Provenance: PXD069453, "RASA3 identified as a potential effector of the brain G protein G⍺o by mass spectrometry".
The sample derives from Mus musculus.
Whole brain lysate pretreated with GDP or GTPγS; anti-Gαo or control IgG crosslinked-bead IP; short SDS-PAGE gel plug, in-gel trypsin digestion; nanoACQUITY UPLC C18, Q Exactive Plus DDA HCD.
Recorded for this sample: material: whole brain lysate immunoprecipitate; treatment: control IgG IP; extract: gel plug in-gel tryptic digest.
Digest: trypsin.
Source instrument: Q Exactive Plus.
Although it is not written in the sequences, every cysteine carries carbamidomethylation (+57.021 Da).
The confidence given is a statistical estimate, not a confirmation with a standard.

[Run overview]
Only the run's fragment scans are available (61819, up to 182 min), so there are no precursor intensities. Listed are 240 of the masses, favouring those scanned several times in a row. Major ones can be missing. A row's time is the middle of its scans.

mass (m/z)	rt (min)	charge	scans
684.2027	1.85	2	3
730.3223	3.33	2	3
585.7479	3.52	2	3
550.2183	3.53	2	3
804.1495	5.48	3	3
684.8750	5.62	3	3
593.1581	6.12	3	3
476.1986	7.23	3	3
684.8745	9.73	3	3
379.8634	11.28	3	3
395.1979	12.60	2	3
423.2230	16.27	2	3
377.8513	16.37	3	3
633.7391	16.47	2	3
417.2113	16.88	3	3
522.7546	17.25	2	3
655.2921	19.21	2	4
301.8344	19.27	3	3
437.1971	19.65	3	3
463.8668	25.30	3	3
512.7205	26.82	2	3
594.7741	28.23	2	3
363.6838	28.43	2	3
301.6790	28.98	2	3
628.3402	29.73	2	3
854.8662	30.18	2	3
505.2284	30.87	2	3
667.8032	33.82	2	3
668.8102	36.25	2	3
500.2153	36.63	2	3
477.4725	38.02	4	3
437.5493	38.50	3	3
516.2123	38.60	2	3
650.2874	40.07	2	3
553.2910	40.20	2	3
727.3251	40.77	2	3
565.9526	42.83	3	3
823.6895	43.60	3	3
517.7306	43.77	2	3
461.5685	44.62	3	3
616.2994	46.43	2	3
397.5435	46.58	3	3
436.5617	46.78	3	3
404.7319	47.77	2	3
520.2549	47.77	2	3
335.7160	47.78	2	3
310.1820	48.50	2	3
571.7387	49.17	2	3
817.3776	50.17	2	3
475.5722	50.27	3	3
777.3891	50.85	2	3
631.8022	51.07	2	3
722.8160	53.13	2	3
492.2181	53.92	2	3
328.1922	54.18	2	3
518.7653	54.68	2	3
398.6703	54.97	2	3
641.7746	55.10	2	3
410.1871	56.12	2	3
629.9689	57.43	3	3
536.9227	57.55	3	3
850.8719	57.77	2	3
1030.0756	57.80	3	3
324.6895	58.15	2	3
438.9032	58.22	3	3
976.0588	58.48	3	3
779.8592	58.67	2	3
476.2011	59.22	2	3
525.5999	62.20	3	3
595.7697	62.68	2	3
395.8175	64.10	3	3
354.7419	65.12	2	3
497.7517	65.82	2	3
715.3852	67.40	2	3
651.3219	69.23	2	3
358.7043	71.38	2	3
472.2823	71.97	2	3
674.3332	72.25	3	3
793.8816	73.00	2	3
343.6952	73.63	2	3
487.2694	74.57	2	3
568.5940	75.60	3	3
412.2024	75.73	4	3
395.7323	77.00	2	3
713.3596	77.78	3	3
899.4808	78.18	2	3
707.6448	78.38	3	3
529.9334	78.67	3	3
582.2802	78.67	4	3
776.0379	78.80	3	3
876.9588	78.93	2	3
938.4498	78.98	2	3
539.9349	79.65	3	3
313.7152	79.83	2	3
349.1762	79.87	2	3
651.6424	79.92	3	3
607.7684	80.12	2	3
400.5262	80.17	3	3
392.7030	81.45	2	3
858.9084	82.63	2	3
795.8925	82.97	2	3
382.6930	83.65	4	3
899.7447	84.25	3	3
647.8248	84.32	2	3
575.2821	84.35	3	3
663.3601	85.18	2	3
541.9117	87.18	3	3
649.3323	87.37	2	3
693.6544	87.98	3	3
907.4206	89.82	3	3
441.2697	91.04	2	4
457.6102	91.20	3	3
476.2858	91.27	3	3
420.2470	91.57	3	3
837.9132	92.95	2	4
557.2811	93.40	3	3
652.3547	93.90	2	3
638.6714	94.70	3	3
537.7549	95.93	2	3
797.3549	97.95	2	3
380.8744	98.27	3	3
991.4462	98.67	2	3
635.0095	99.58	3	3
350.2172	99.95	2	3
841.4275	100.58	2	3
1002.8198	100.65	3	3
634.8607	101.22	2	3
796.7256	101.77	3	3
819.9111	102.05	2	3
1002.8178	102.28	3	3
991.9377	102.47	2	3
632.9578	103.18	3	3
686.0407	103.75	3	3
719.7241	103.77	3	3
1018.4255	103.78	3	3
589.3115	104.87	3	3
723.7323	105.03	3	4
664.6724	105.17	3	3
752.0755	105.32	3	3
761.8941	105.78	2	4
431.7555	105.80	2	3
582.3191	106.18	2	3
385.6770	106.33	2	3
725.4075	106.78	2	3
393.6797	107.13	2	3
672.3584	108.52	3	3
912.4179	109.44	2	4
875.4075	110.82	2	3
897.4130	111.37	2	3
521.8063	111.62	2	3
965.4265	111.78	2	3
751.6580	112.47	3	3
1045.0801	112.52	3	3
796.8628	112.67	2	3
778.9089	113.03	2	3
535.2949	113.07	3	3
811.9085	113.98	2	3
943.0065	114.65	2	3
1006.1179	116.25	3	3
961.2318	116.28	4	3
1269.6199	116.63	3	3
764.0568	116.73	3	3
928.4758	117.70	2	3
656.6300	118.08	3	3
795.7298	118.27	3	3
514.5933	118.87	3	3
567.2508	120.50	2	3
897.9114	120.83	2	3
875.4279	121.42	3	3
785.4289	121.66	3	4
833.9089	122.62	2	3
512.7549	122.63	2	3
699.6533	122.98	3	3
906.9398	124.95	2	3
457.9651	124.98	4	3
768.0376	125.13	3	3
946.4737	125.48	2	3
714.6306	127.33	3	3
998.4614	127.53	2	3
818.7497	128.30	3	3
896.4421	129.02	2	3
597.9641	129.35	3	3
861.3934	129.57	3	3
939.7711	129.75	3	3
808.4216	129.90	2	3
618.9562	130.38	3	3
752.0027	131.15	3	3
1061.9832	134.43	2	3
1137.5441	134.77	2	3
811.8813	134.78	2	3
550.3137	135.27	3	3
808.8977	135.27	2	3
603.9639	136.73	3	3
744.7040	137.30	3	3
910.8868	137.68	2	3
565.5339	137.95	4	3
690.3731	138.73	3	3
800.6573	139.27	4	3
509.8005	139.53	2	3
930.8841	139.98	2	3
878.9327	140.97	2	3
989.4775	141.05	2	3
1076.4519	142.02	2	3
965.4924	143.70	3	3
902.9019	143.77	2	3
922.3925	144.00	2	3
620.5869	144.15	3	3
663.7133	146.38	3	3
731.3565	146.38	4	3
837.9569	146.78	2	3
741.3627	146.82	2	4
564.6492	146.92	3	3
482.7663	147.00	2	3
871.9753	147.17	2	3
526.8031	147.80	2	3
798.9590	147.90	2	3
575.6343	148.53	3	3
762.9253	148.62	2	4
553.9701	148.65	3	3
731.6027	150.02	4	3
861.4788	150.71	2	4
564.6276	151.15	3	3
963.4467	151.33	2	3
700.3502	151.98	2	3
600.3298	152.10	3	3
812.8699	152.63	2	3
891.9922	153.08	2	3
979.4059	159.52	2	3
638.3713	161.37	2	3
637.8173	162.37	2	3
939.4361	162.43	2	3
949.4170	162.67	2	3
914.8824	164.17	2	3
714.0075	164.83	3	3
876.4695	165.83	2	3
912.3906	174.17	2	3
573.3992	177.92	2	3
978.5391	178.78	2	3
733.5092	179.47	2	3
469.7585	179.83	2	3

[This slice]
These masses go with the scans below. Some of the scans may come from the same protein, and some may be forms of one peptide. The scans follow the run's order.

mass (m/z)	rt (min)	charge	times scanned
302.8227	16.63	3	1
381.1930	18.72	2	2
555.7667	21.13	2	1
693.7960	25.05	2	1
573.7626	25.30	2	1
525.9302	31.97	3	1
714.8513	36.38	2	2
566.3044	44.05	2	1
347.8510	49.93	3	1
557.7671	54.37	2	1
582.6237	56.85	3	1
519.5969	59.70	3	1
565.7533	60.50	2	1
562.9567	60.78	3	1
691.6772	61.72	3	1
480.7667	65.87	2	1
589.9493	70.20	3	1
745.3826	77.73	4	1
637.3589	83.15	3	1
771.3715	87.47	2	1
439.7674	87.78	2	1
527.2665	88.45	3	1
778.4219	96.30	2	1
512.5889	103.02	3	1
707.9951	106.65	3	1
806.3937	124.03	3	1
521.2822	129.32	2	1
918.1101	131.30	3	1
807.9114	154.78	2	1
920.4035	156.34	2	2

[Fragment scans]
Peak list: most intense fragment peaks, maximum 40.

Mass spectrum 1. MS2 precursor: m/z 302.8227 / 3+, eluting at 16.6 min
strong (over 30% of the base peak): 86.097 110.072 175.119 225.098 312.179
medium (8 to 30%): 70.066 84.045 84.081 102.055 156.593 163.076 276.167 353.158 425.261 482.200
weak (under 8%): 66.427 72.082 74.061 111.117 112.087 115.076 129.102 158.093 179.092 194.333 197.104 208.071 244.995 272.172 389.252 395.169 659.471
Labelled peaks: y1 175.119 | y2 312.179 | y2(2+) 156.593 | y3 425.261 | b2 225.098 | b3 353.158 | b4 482.200 | y1-NH3 158.093 | a2 197.104 | HQE internal 395.169 | immonium E-H2O 84.045 | immonium L/I 86.097 | immonium E 102.055 | immonium H 110.072 | immonium R-NH3 112.087
Match: SHQELHR
ID confidence: very strong, 99%
Source protein: Actin-associated protein FAM107A (Fam107a, Q78TU8)

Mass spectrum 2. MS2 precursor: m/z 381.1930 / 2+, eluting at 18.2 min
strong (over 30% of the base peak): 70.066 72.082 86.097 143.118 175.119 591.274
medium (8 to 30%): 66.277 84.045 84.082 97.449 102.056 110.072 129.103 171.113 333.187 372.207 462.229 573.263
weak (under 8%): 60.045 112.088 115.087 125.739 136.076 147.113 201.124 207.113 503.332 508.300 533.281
Labelled peaks: y1 175.119 | y3 333.187 | y4 462.229 | y5 591.274 | b2 171.113 | y5-H2O 573.263 | a2 143.118 | immonium S 60.045 | immonium V 72.082 | immonium E-H2O 84.045 | immonium E 102.056 | immonium R-NH3 112.088
Match: AVEESAR
ID confidence: moderate, 70%
Source protein: Ankycorbin (Rai14, Q9EP71), if the peptide is right

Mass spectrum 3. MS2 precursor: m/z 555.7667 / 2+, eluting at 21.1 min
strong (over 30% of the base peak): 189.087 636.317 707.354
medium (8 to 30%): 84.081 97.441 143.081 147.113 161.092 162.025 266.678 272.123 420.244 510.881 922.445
Labelled peaks: y1 147.113 | y4 420.244 | y6 636.317 | y7 707.354 | y9 922.445 | b2 189.087 | a2 161.092 | immonium K-NH3 84.081
Match: STSQASESSVK
ID confidence: very strong, 99%
Source protein: CDKN2A-interacting protein (Cdkn2aip, Q8BI72)

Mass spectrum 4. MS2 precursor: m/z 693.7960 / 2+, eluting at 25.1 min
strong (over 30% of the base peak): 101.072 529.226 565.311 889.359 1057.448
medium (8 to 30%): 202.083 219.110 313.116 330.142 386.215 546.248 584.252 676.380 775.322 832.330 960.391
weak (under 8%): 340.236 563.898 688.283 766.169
Labelled peaks: y4 386.215 | y5 546.248 | y8 775.322 | y9 832.330 | y10 889.359 | y11 960.391 | y12 1057.448 | y12(2+) 529.226 | b2 202.083 | b3 330.142 | y13-H2O(2+) 584.252 | b3-NH3 313.116 | immonium Q 101.072
Match: SNQPAGGGGDCPGGR
ID confidence: very strong, 99%
Source protein: Tomoregulin-1 (Tmeff1, Q6PFE7)

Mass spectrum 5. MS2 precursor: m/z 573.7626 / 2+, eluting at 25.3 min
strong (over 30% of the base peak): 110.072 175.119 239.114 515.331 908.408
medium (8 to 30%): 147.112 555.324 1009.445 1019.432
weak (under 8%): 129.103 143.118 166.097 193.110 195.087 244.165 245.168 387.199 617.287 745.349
Labelled peaks: y1 175.119 | y3 387.199 | y5 617.287 | y6 745.349 | y7 908.408 | b2 239.114 | immonium H 110.072
Match: HTYQTEPDR
ID confidence: very strong, 99%
Source protein: AMP deaminase 3 (Ampd3, O08739)

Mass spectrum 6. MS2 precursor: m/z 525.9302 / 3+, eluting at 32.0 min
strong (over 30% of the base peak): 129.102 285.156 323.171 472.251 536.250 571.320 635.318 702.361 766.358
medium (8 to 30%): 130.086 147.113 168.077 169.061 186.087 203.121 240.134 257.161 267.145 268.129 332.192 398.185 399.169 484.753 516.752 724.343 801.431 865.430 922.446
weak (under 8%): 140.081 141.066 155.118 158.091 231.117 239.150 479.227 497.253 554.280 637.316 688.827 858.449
Labelled peaks: y1 147.113 | y13(2+) 688.827 | y14(2+) 724.343 | y1-H2O 129.102 | y1-NH3 130.086
Match: KAESEAGERYPGGPK
ID confidence: weak, 60%
Source protein: Sorbin and SH3 domain containing 1 (Sorbs1, A0A5F8MPJ2), if the peptide is right

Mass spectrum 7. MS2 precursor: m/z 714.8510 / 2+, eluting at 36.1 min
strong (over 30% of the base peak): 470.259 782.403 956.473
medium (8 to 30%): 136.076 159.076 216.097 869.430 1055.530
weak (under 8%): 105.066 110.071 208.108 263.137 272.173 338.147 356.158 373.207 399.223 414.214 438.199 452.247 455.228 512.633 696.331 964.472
Labelled peaks: y3 373.207 | y4 470.259 | y7 782.403 | y8 869.430 | y9 956.473 | y10 1055.530 | b2 159.076 | y4-H2O 452.247 | b4-H2O 356.158 | b5-H2O 455.228 | SQ internal 216.097
Match: GTSQVSSPSQPPEK
ID confidence: very strong, 99%
Source protein: [F-actin]-monooxygenase MICAL3 (Mical3, Q8CJ19)

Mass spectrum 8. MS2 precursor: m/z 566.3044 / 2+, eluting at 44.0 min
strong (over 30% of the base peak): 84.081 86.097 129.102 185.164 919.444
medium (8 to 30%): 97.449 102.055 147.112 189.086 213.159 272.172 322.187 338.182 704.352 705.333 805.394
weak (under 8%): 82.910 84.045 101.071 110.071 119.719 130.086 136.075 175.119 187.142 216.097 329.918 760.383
Labelled peaks: y1 147.112 | y6 704.352 | y7 805.394 | y8 919.444 | b2 213.159 | y1-H2O 129.102 | y1-NH3 130.086 | a2 185.164 | NT internal 216.097 | immonium E-H2O 84.045 | immonium K-NH3 84.081 | immonium L/I 86.097 | immonium E 102.055
Match: LVNTNENLSK
ID confidence: strong, 85%
Source protein: Vesicle transport through interaction with t-SNAREs homolog 1B (Vti1b, O88384)

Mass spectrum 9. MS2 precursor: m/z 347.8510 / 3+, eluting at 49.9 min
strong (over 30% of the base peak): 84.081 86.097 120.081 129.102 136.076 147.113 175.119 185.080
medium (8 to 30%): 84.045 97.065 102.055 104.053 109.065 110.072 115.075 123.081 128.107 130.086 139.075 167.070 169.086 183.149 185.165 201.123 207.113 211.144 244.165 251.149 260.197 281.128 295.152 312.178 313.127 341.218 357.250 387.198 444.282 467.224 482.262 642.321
Labelled peaks: y1 147.113 | y2 260.197 | y3 357.250 | y4 444.282 | b2 251.149 | b4 467.224 | y1-H2O 129.102 | y1-NH3 130.086 | y7-H2O(2+) 387.198 | immonium E-H2O 84.045 | immonium K-NH3 84.081 | immonium L/I 86.097 | immonium E 102.055 | immonium M 104.053 | immonium H 110.072
Match: IHSEMSPLK
ID confidence: very strong, 99%
Source protein: Phosphatidylinositol 4-kinase alpha (Pi4ka, E9Q3L2)

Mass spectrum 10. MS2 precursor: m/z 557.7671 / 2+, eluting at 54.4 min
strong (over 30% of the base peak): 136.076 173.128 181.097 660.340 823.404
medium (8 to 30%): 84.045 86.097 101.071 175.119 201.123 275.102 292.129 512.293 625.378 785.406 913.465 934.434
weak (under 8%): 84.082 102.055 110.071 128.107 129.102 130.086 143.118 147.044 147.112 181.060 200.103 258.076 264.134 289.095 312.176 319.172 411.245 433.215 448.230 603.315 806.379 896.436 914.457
Labelled peaks: y1 175.119 | y3 319.172 | y4 433.215 | y6 603.315 | y7 660.340 | y8 823.404 | b2 292.129 | y8-NH3 806.379 | y9-NH3 934.434 | b2-NH3 275.102 | a2 264.134 | immonium Q-NH3 84.045 | immonium L/I 86.097 | immonium Q 101.071 | immonium Y 136.076
Match: YQYGGLNSGR
ID confidence: very strong, 99%
Source protein: Serine/threonine-protein phosphatase PP1-beta catalytic subunit (Ppp1cb, P62141)

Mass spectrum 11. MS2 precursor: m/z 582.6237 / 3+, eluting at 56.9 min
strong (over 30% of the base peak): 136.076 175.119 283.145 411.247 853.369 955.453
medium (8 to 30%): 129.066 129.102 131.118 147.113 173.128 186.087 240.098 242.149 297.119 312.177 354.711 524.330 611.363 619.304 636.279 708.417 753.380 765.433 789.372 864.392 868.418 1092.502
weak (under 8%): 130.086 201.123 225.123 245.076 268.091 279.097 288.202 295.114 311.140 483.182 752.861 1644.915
Labelled peaks: y1 175.119 | y2 288.202 | y6 753.380 | y7 868.418 | y8 955.453 | y9 1092.502 | y13(2+) 752.861 | b2 242.149 | b2-NH3 225.123 | immonium Y 136.076
Match: IQGQLNHSDSSQYIR
ID confidence: very strong, 99%
Source protein: Ecotropic viral integration site 5 like (Evi5l, H3BKQ3)

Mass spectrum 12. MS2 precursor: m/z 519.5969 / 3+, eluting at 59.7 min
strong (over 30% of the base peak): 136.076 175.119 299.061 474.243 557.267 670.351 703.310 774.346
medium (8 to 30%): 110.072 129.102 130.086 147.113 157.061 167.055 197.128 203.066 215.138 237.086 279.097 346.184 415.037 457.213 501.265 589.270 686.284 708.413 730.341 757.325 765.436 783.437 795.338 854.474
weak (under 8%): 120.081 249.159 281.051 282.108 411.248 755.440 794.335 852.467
Labelled peaks: y1 175.119 | y3 346.184 | y4 474.243 | y5 589.270 | y6 703.310 | y7 774.346 | b5 557.267 | b6 670.351 | b7 783.437 | b8 854.474 | y4-NH3 457.213 | y6-NH3 686.284 | y7-NH3 757.325 | a7 755.440
Match: N(deam)GRVEIIANDQGNR
ID confidence: strong, 90%
Source protein: Endoplasmic reticulum chaperone BiP (Hspa5, P20029)

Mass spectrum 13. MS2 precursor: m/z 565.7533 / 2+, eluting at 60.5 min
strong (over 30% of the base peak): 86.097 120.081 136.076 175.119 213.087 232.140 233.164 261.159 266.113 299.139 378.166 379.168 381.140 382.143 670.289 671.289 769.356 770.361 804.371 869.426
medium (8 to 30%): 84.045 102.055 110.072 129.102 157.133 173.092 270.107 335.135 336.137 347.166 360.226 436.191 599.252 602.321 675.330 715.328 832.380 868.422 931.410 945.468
Labelled peaks: y1 175.119 | y5 675.330 | y6 804.371 | a2 299.139 | immonium E-H2O 84.045 | immonium L/I 86.097 | immonium E 102.055 | immonium Y 136.076
Match: YYEEELER
ID confidence: strong, 90%
Source protein: Oligophrenin-1 (Ophn1, Q99J31)

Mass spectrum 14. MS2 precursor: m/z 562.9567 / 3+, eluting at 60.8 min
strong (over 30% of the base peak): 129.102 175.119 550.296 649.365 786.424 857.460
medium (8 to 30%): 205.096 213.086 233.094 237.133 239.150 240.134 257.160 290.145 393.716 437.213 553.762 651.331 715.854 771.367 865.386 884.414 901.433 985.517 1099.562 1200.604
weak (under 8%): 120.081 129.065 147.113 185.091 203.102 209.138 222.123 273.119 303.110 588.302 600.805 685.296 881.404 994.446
Labelled peaks: y1 175.119 | y2 290.145 | y3 437.213 | y4 550.296 | y5 649.365 | y6 786.424 | y6(2+) 393.716 | y7 857.460 | y8 985.517 | y9 1099.562 | y10 1200.604 | y10(2+) 600.805 | y11(2+) 651.331 | y12(2+) 715.854 | b2 257.160 | b5 588.302 | b8 901.433 | y2-NH3 273.119 | y13-NH3(2+) 771.367 | b2-H2O 239.150 | b2-NH3 240.134 | b2-H2O(2+) 120.081 | b3-NH3(2+) 185.091 | b8-NH3 884.414 | TT internal 203.102 | HV-CO internal 209.138 | HV internal 237.133
Match: KQETTNQAHVLFDR
ID confidence: very strong, 99%
Source protein: [F-actin]-monooxygenase MICAL3 (Mical3, Q8CJ19)

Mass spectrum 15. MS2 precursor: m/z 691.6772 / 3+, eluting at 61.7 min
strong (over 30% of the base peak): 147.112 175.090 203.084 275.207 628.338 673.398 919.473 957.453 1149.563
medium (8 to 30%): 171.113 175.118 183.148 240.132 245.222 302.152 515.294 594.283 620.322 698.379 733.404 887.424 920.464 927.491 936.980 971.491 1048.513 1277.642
Labelled peaks: y1 147.112 | y2 275.207 | y5 620.322 | y6 733.404 | y8 919.473 | y9 1048.513 | y10 1149.563 | y11 1277.642 | y17(2+) 971.491 | b2 203.084 | b3 302.152 | a2 175.090 | AV internal 171.113
Match: MAVEDHLKTEGELSEEKK
ID confidence: very strong, 99%
Source protein: [F-actin]-monooxygenase MICAL3 (Mical3, Q8CJ19)

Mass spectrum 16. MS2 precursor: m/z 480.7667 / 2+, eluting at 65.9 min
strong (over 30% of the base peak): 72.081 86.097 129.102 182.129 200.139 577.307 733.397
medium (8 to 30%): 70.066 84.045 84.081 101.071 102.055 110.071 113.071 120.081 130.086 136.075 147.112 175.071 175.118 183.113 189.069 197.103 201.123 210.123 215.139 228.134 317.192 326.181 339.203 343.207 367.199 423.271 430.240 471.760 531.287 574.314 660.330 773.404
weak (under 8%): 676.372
Labelled peaks: y1 175.118 | y3 343.207 | y4 430.240 | y5 577.307 | y6 676.372 | y7 733.397 | y7(2+) 367.199 | b2 228.134 | b5 531.287 | y3-NH3 326.181 | b2-H2O 210.123 | a1 101.071 | a2 200.139 | precursor-H2O(2+) 471.760 | immonium P 70.066 | immonium V 72.081 | immonium Q-NH3 84.045 | immonium F 120.081
Match: QVGVFSPAR
ID confidence: very strong, 99%
Source protein: [F-actin]-monooxygenase MICAL3 (Mical3, Q8CJ19)

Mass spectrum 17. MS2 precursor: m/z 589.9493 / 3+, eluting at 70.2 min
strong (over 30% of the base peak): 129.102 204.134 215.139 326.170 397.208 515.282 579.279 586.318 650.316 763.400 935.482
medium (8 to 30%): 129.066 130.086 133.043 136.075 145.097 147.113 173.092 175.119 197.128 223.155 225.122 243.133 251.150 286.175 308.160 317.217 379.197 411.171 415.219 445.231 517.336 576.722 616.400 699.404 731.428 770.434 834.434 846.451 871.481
Labelled peaks: y1 147.113 | y2 204.134 | y3 317.217 | y5 517.336 | y6 616.400 | y7 731.428 | y8 846.451 | b2 251.150 | b4 445.231 | b7(2+) 411.171 | b10(2+) 576.722 | y1-H2O 129.102 | y1-NH3 130.086 | y8-NH3(2+) 415.219 | a2 223.155 | immonium C(cam) 133.043
Match: HLGHCTDTDDVSLLGK
ID confidence: very strong, 99%
Source protein: Tomoregulin-1 (Tmeff1, Q6PFE7)

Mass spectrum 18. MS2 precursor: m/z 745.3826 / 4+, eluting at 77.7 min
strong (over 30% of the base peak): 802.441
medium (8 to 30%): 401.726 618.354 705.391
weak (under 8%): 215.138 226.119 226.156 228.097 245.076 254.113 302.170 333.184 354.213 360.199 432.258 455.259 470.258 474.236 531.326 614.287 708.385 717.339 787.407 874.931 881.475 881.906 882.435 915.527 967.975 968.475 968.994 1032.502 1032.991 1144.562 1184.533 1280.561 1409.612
Labelled peaks: y3 333.184 | y4 432.258 | y5 531.326 | y6 618.354 | y7 705.391 | y8 802.441 | y8(2+) 401.726 | y9 915.527 | b3 302.170 | b8 881.475 | b17(2+) 874.931 | b19(2+) 967.975 | b20(2+) 1032.502 | b13-H2O(2+) 708.385 | IT internal 215.138 | PQ internal 226.119 | KP internal 226.156 | DE internal 245.076 | PQK internal 354.213 | TPQK internal 455.259
Match: SITPQKPEPKPETGSGNADEIPSSVVASR
ID confidence: strong, 90%
Source protein: Oligophrenin-1 (Ophn1, Q99J31)

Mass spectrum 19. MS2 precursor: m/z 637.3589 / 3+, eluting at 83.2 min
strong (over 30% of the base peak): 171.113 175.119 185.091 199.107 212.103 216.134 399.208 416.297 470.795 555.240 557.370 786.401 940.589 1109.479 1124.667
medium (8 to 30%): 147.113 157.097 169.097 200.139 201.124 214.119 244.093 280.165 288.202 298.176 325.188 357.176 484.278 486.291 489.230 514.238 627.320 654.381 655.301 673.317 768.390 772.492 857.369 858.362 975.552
Labelled peaks: y1 147.113 | y5 557.370 | y7 772.492 | y9 940.589 | y9(2+) 470.795 | y11 1124.667 | b2 216.134 | b5 489.230 | b7 673.317 | b8 786.401 | y13-NH3(2+) 654.381 | b2-NH3 199.107 | b7-H2O 655.301 | b8-H2O 768.390 | PS-CO internal 157.097 | PA internal 169.097 | PS internal 185.091 | SL internal 201.124 | PSL-H2O internal 280.165 | PSL internal 298.176
Match: SKGSEPSLPSPASKPISLK
ID confidence: strong, 90%
Source protein: [F-actin]-monooxygenase MICAL3 (Mical3, Q8CJ19)

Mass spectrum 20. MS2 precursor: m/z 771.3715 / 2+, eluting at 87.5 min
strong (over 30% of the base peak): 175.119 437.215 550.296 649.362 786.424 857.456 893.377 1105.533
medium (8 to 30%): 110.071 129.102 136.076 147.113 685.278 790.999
Against scan 14, this peptide measures about 145.12 Da lighter. The peaks in common include scan 14's y1, y3, y4, y5, y6 and y7.
Labelled peaks: y1 175.119 | y3 437.215 | y4 550.296 | y5 649.362 | y6 786.424 | y7 857.456 | b6 685.278 | b8 893.377 | b10 1105.533 | immonium H 110.071
Match: (pyro)-QETTNQAHVLFDR
ID confidence: very strong, 99%
Source protein: [F-actin]-monooxygenase MICAL3 (Mical3, Q8CJ19)

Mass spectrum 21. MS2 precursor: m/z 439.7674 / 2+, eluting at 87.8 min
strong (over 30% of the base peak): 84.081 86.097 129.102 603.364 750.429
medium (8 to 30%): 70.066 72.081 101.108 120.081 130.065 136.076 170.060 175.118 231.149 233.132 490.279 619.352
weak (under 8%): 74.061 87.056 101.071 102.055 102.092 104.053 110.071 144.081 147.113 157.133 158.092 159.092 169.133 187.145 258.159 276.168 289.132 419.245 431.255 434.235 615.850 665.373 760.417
Labelled peaks: y1 175.118 | y3 419.245 | y4 490.279 | y5 603.364 | y6 750.429 | b2 276.168 | y1-NH3 158.092 | y2-NH3 289.132 | b2-H2O 258.159 | a1 101.108 | precursor-NH3(2+) 431.255 | immonium K-NH3 84.081 | immonium L/I 86.097 | immonium M 104.053 | immonium F 120.081
Match: KFLALMR
ID confidence: very strong, 99%
Source protein: Vesicle-fusing ATPase (Nsf, P46460)

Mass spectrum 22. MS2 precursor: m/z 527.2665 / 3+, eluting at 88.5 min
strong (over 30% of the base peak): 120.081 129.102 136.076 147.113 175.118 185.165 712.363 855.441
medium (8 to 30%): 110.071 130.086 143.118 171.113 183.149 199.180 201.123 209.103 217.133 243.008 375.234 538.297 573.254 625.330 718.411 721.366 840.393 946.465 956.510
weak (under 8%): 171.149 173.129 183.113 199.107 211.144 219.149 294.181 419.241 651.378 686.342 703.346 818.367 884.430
Labelled peaks: y1 175.118 | y3 375.234 | y4 538.297 | y5 625.330 | y6 712.363 | y8 946.465 | y12(2+) 686.342 | b2 209.103 | b4 419.241 | b7 721.366 | b13(2+) 703.346 | LS-CO internal 173.129 | LS-H2O internal 183.113 | PL-CO internal 183.149 | LS internal 201.123 | PL internal 211.144 | immonium H 110.071 | immonium F 120.081 | immonium Y 136.076
Match: AHPLSQSFSSYSIR
ID confidence: very strong, 99%
Source protein: Tumor protein D52-like 2 (Tpd52l2, A2AUD5)

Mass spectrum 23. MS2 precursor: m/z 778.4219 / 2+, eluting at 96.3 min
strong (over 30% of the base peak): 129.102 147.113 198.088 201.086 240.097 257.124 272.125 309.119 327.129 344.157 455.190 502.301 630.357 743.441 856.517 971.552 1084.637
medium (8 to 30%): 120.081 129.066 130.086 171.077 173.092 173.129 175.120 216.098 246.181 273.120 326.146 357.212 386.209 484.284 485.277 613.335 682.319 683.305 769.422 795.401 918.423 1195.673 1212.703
Labelled peaks: y1 147.113 | y2 246.181 | y4 502.301 | y5 630.357 | y6 743.441 | y8 971.552 | y9 1084.637 | y10 1212.703 | b2 216.098 | b3 344.157 | y1-H2O 129.102 | y1-NH3 130.086 | y3-NH3 357.212 | y4-H2O 484.284 | y4-NH3 485.277 | y5-NH3 613.335 | y10-NH3 1195.673 | b2-H2O 198.088 | b3-H2O 326.146 | b3-NH3 327.129 | b4-NH3 455.190 | b6-H2O 682.319 | b6-NH3 683.305 | b7-H2O 795.401 | precursor-H2O(2+) 769.422 | QQ internal 257.124
Match: QSQQLDLLQQQVK
ID confidence: very strong, 99%
Source protein: Ankycorbin (Rai14, Q9EP71)

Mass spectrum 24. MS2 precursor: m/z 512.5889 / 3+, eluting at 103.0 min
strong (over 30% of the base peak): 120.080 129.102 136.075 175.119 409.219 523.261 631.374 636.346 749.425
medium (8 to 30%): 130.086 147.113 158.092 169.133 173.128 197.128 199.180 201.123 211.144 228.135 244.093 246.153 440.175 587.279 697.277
Labelled peaks: y1 175.119 | y2 246.153 | y3 409.219 | y4 523.261 | y5 636.346 | y6 749.425 | b2 244.093 | y1-NH3 158.092 | b4-H2O 440.175 | b6-H2O 697.277 | LN internal 228.135 | immonium Y 136.075
Match: ENVDQEALLNYAR picked at isotope +1
ID confidence: very strong, 99%
Source protein: [F-actin]-monooxygenase MICAL3 (Mical3, Q8CJ19)

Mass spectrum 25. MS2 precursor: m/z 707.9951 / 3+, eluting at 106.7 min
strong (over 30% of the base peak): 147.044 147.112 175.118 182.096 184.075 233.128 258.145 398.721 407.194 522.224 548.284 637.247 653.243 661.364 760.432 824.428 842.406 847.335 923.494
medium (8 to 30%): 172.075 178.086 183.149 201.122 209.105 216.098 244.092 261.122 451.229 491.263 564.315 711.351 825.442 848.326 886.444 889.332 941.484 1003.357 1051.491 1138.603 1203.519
Labelled peaks: none
Match: unknown

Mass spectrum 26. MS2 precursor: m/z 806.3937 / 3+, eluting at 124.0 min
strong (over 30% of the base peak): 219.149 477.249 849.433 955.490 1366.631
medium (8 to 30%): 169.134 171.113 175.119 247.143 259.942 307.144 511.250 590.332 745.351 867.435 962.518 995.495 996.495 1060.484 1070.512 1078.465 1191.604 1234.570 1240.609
Labelled peaks: y4 511.250 | y6 745.351 | y8 955.490 | y9 1070.512 | y11 1240.609 | b9 1078.465 | b11 1234.570
Match: HPLQSEEQEVGIDPLFSYSNK
ID confidence: strong, 90%
Source protein: TBC1 domain family member 5 (Tbc1d5, Q80XQ2)

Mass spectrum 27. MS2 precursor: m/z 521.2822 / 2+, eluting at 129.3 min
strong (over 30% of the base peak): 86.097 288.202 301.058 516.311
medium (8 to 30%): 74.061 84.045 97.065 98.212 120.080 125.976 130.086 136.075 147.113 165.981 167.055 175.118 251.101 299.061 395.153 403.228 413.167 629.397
Labelled peaks: y1 175.118 | y2 288.202 | y3 403.228 | y4 516.311 | y5 629.397 | b4 413.167 | b4-H2O 395.153 | a1 84.045 | immonium T 74.061 | immonium L/I 86.097
Match: (pyro)-QEATLLDLR
ID confidence: very strong, 99%
Source protein: Trafficking protein particle complex subunit 10 (Trappc10, Q3TLI0)

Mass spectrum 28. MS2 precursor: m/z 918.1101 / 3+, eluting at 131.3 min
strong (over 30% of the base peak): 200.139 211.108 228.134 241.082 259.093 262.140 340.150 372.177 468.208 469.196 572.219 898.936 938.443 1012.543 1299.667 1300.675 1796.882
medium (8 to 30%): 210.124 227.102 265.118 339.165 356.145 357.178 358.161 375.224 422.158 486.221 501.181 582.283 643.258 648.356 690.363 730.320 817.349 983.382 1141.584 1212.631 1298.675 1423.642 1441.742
Labelled peaks: y2 262.140 | y3 375.224 | y6 648.356 | y9 1012.543 | y10 1141.584 | y11 1212.631 | y13 1441.742 | y16 1796.882 | y16(2+) 898.936 | b2 228.134 | b3 357.178 | b4 486.221 | b2-H2O 210.124 | b2-NH3 211.108 | b3-H2O 339.165 | b3-NH3 340.150 | b4-H2O 468.208 | b4-NH3 469.196 | b5-NH3 582.283 | b8-H2O 938.443 | a2 200.139 | PE internal 227.102 | EE-H2O internal 241.082 | EE internal 259.093 | PEE internal 356.145 | VEE internal 358.161 | EEL internal 372.177
Match: QVEELEEVPEETQAEHNLSSVLDK
ID confidence: strong, 90%
Source protein: [F-actin]-monooxygenase MICAL3 (Mical3, Q8CJ19)

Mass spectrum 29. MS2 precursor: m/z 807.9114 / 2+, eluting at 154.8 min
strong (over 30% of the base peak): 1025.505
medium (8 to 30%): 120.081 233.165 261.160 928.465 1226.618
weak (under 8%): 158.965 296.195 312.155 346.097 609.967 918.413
Labelled peaks: y7 928.465 | y8 1025.505 | b2 261.160 | a2 233.165 | immonium F 120.081
Match: LFESLPSYFDLQR
ID confidence: strong, 90%
Source protein: T-cell activation inhibitor, mitochondrial (TCAIM, Q66JZ4)

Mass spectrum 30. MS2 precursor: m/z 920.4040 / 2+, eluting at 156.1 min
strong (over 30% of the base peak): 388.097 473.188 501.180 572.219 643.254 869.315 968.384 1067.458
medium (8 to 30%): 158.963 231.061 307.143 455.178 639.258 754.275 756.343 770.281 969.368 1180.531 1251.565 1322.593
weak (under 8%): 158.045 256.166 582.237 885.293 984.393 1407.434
Labelled peaks: none
Match: no confident match

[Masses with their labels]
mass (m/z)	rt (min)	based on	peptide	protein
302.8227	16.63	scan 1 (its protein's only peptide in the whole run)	SHQELHR	Fam107a (rests on one peptide)
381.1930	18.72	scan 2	AVEESAR (uncertain)	Rai14, if the peptide is right
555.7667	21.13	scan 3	STSQASESSVK	Cdkn2aip
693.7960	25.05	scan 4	SNQPAGGGGDCPGGR	Tmeff1
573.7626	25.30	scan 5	HTYQTEPDR	Ampd3
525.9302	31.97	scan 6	KAESEAGERYPGGPK (uncertain)	Sorbs1, if the peptide is right
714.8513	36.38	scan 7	GTSQVSSPSQPPEK	Mical3
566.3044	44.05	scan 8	LVNTNENLSK	Vti1b
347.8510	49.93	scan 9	IHSEMSPLK	Pi4ka
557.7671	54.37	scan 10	YQYGGLNSGR	Ppp1cb
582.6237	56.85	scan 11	IQGQLNHSDSSQYIR	Evi5l
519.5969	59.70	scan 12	N(deam)GRVEIIANDQGNR	Hspa5
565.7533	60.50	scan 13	YYEEELER	Ophn1
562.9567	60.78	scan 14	KQETTNQAHVLFDR	Mical3
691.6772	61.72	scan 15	MAVEDHLKTEGELSEEKK	Mical3
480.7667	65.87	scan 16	QVGVFSPAR	Mical3
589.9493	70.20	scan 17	HLGHCTDTDDVSLLGK	Tmeff1
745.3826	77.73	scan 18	SITPQKPEPKPETGSGNADEIPSSVVASR	Ophn1
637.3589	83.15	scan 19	SKGSEPSLPSPASKPISLK	Mical3
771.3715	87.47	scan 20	(pyro)-QETTNQAHVLFDR	Mical3
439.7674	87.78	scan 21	KFLALMR	Nsf
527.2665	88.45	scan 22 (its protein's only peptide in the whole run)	AHPLSQSFSSYSIR	Tpd52l2 (rests on one peptide)
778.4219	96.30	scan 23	QSQQLDLLQQQVK	Rai14
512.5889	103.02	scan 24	ENVDQEALLNYAR picked at isotope +1	Mical3
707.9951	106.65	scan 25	unlabelled	-
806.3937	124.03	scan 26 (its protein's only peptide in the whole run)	HPLQSEEQEVGIDPLFSYSNK	Tbc1d5 (rests on one peptide)
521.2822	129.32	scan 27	(pyro)-QEATLLDLR	Trappc10
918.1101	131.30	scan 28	QVEELEEVPEETQAEHNLSSVLDK	Mical3
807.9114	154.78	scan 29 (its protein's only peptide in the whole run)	LFESLPSYFDLQR	TCAIM (rests on one peptide)
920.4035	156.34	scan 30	unlabelled	-

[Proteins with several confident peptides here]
- Scans 4 and 17: 2 peptides of Tomoregulin-1 (Tmeff1, Q6PFE7). These scans cover residues 37-51 and 223-238 of its 372 residues.
- Scans 7, 14, 15, 16, 19, 20, 24 and 28: 8 peptides of [F-actin]-monooxygenase MICAL3 (Mical3, Q8CJ19). These scans cover residues 5-18, 328-340, 902-925, 1148-1170, 1344-1362 and 1929-1946 of its 1993 residues.
- Scans 13 and 18: 2 peptides of Oligophrenin-1 (Ophn1, Q99J31). These scans cover residues 24-31 and 751-779 of its 802 residues.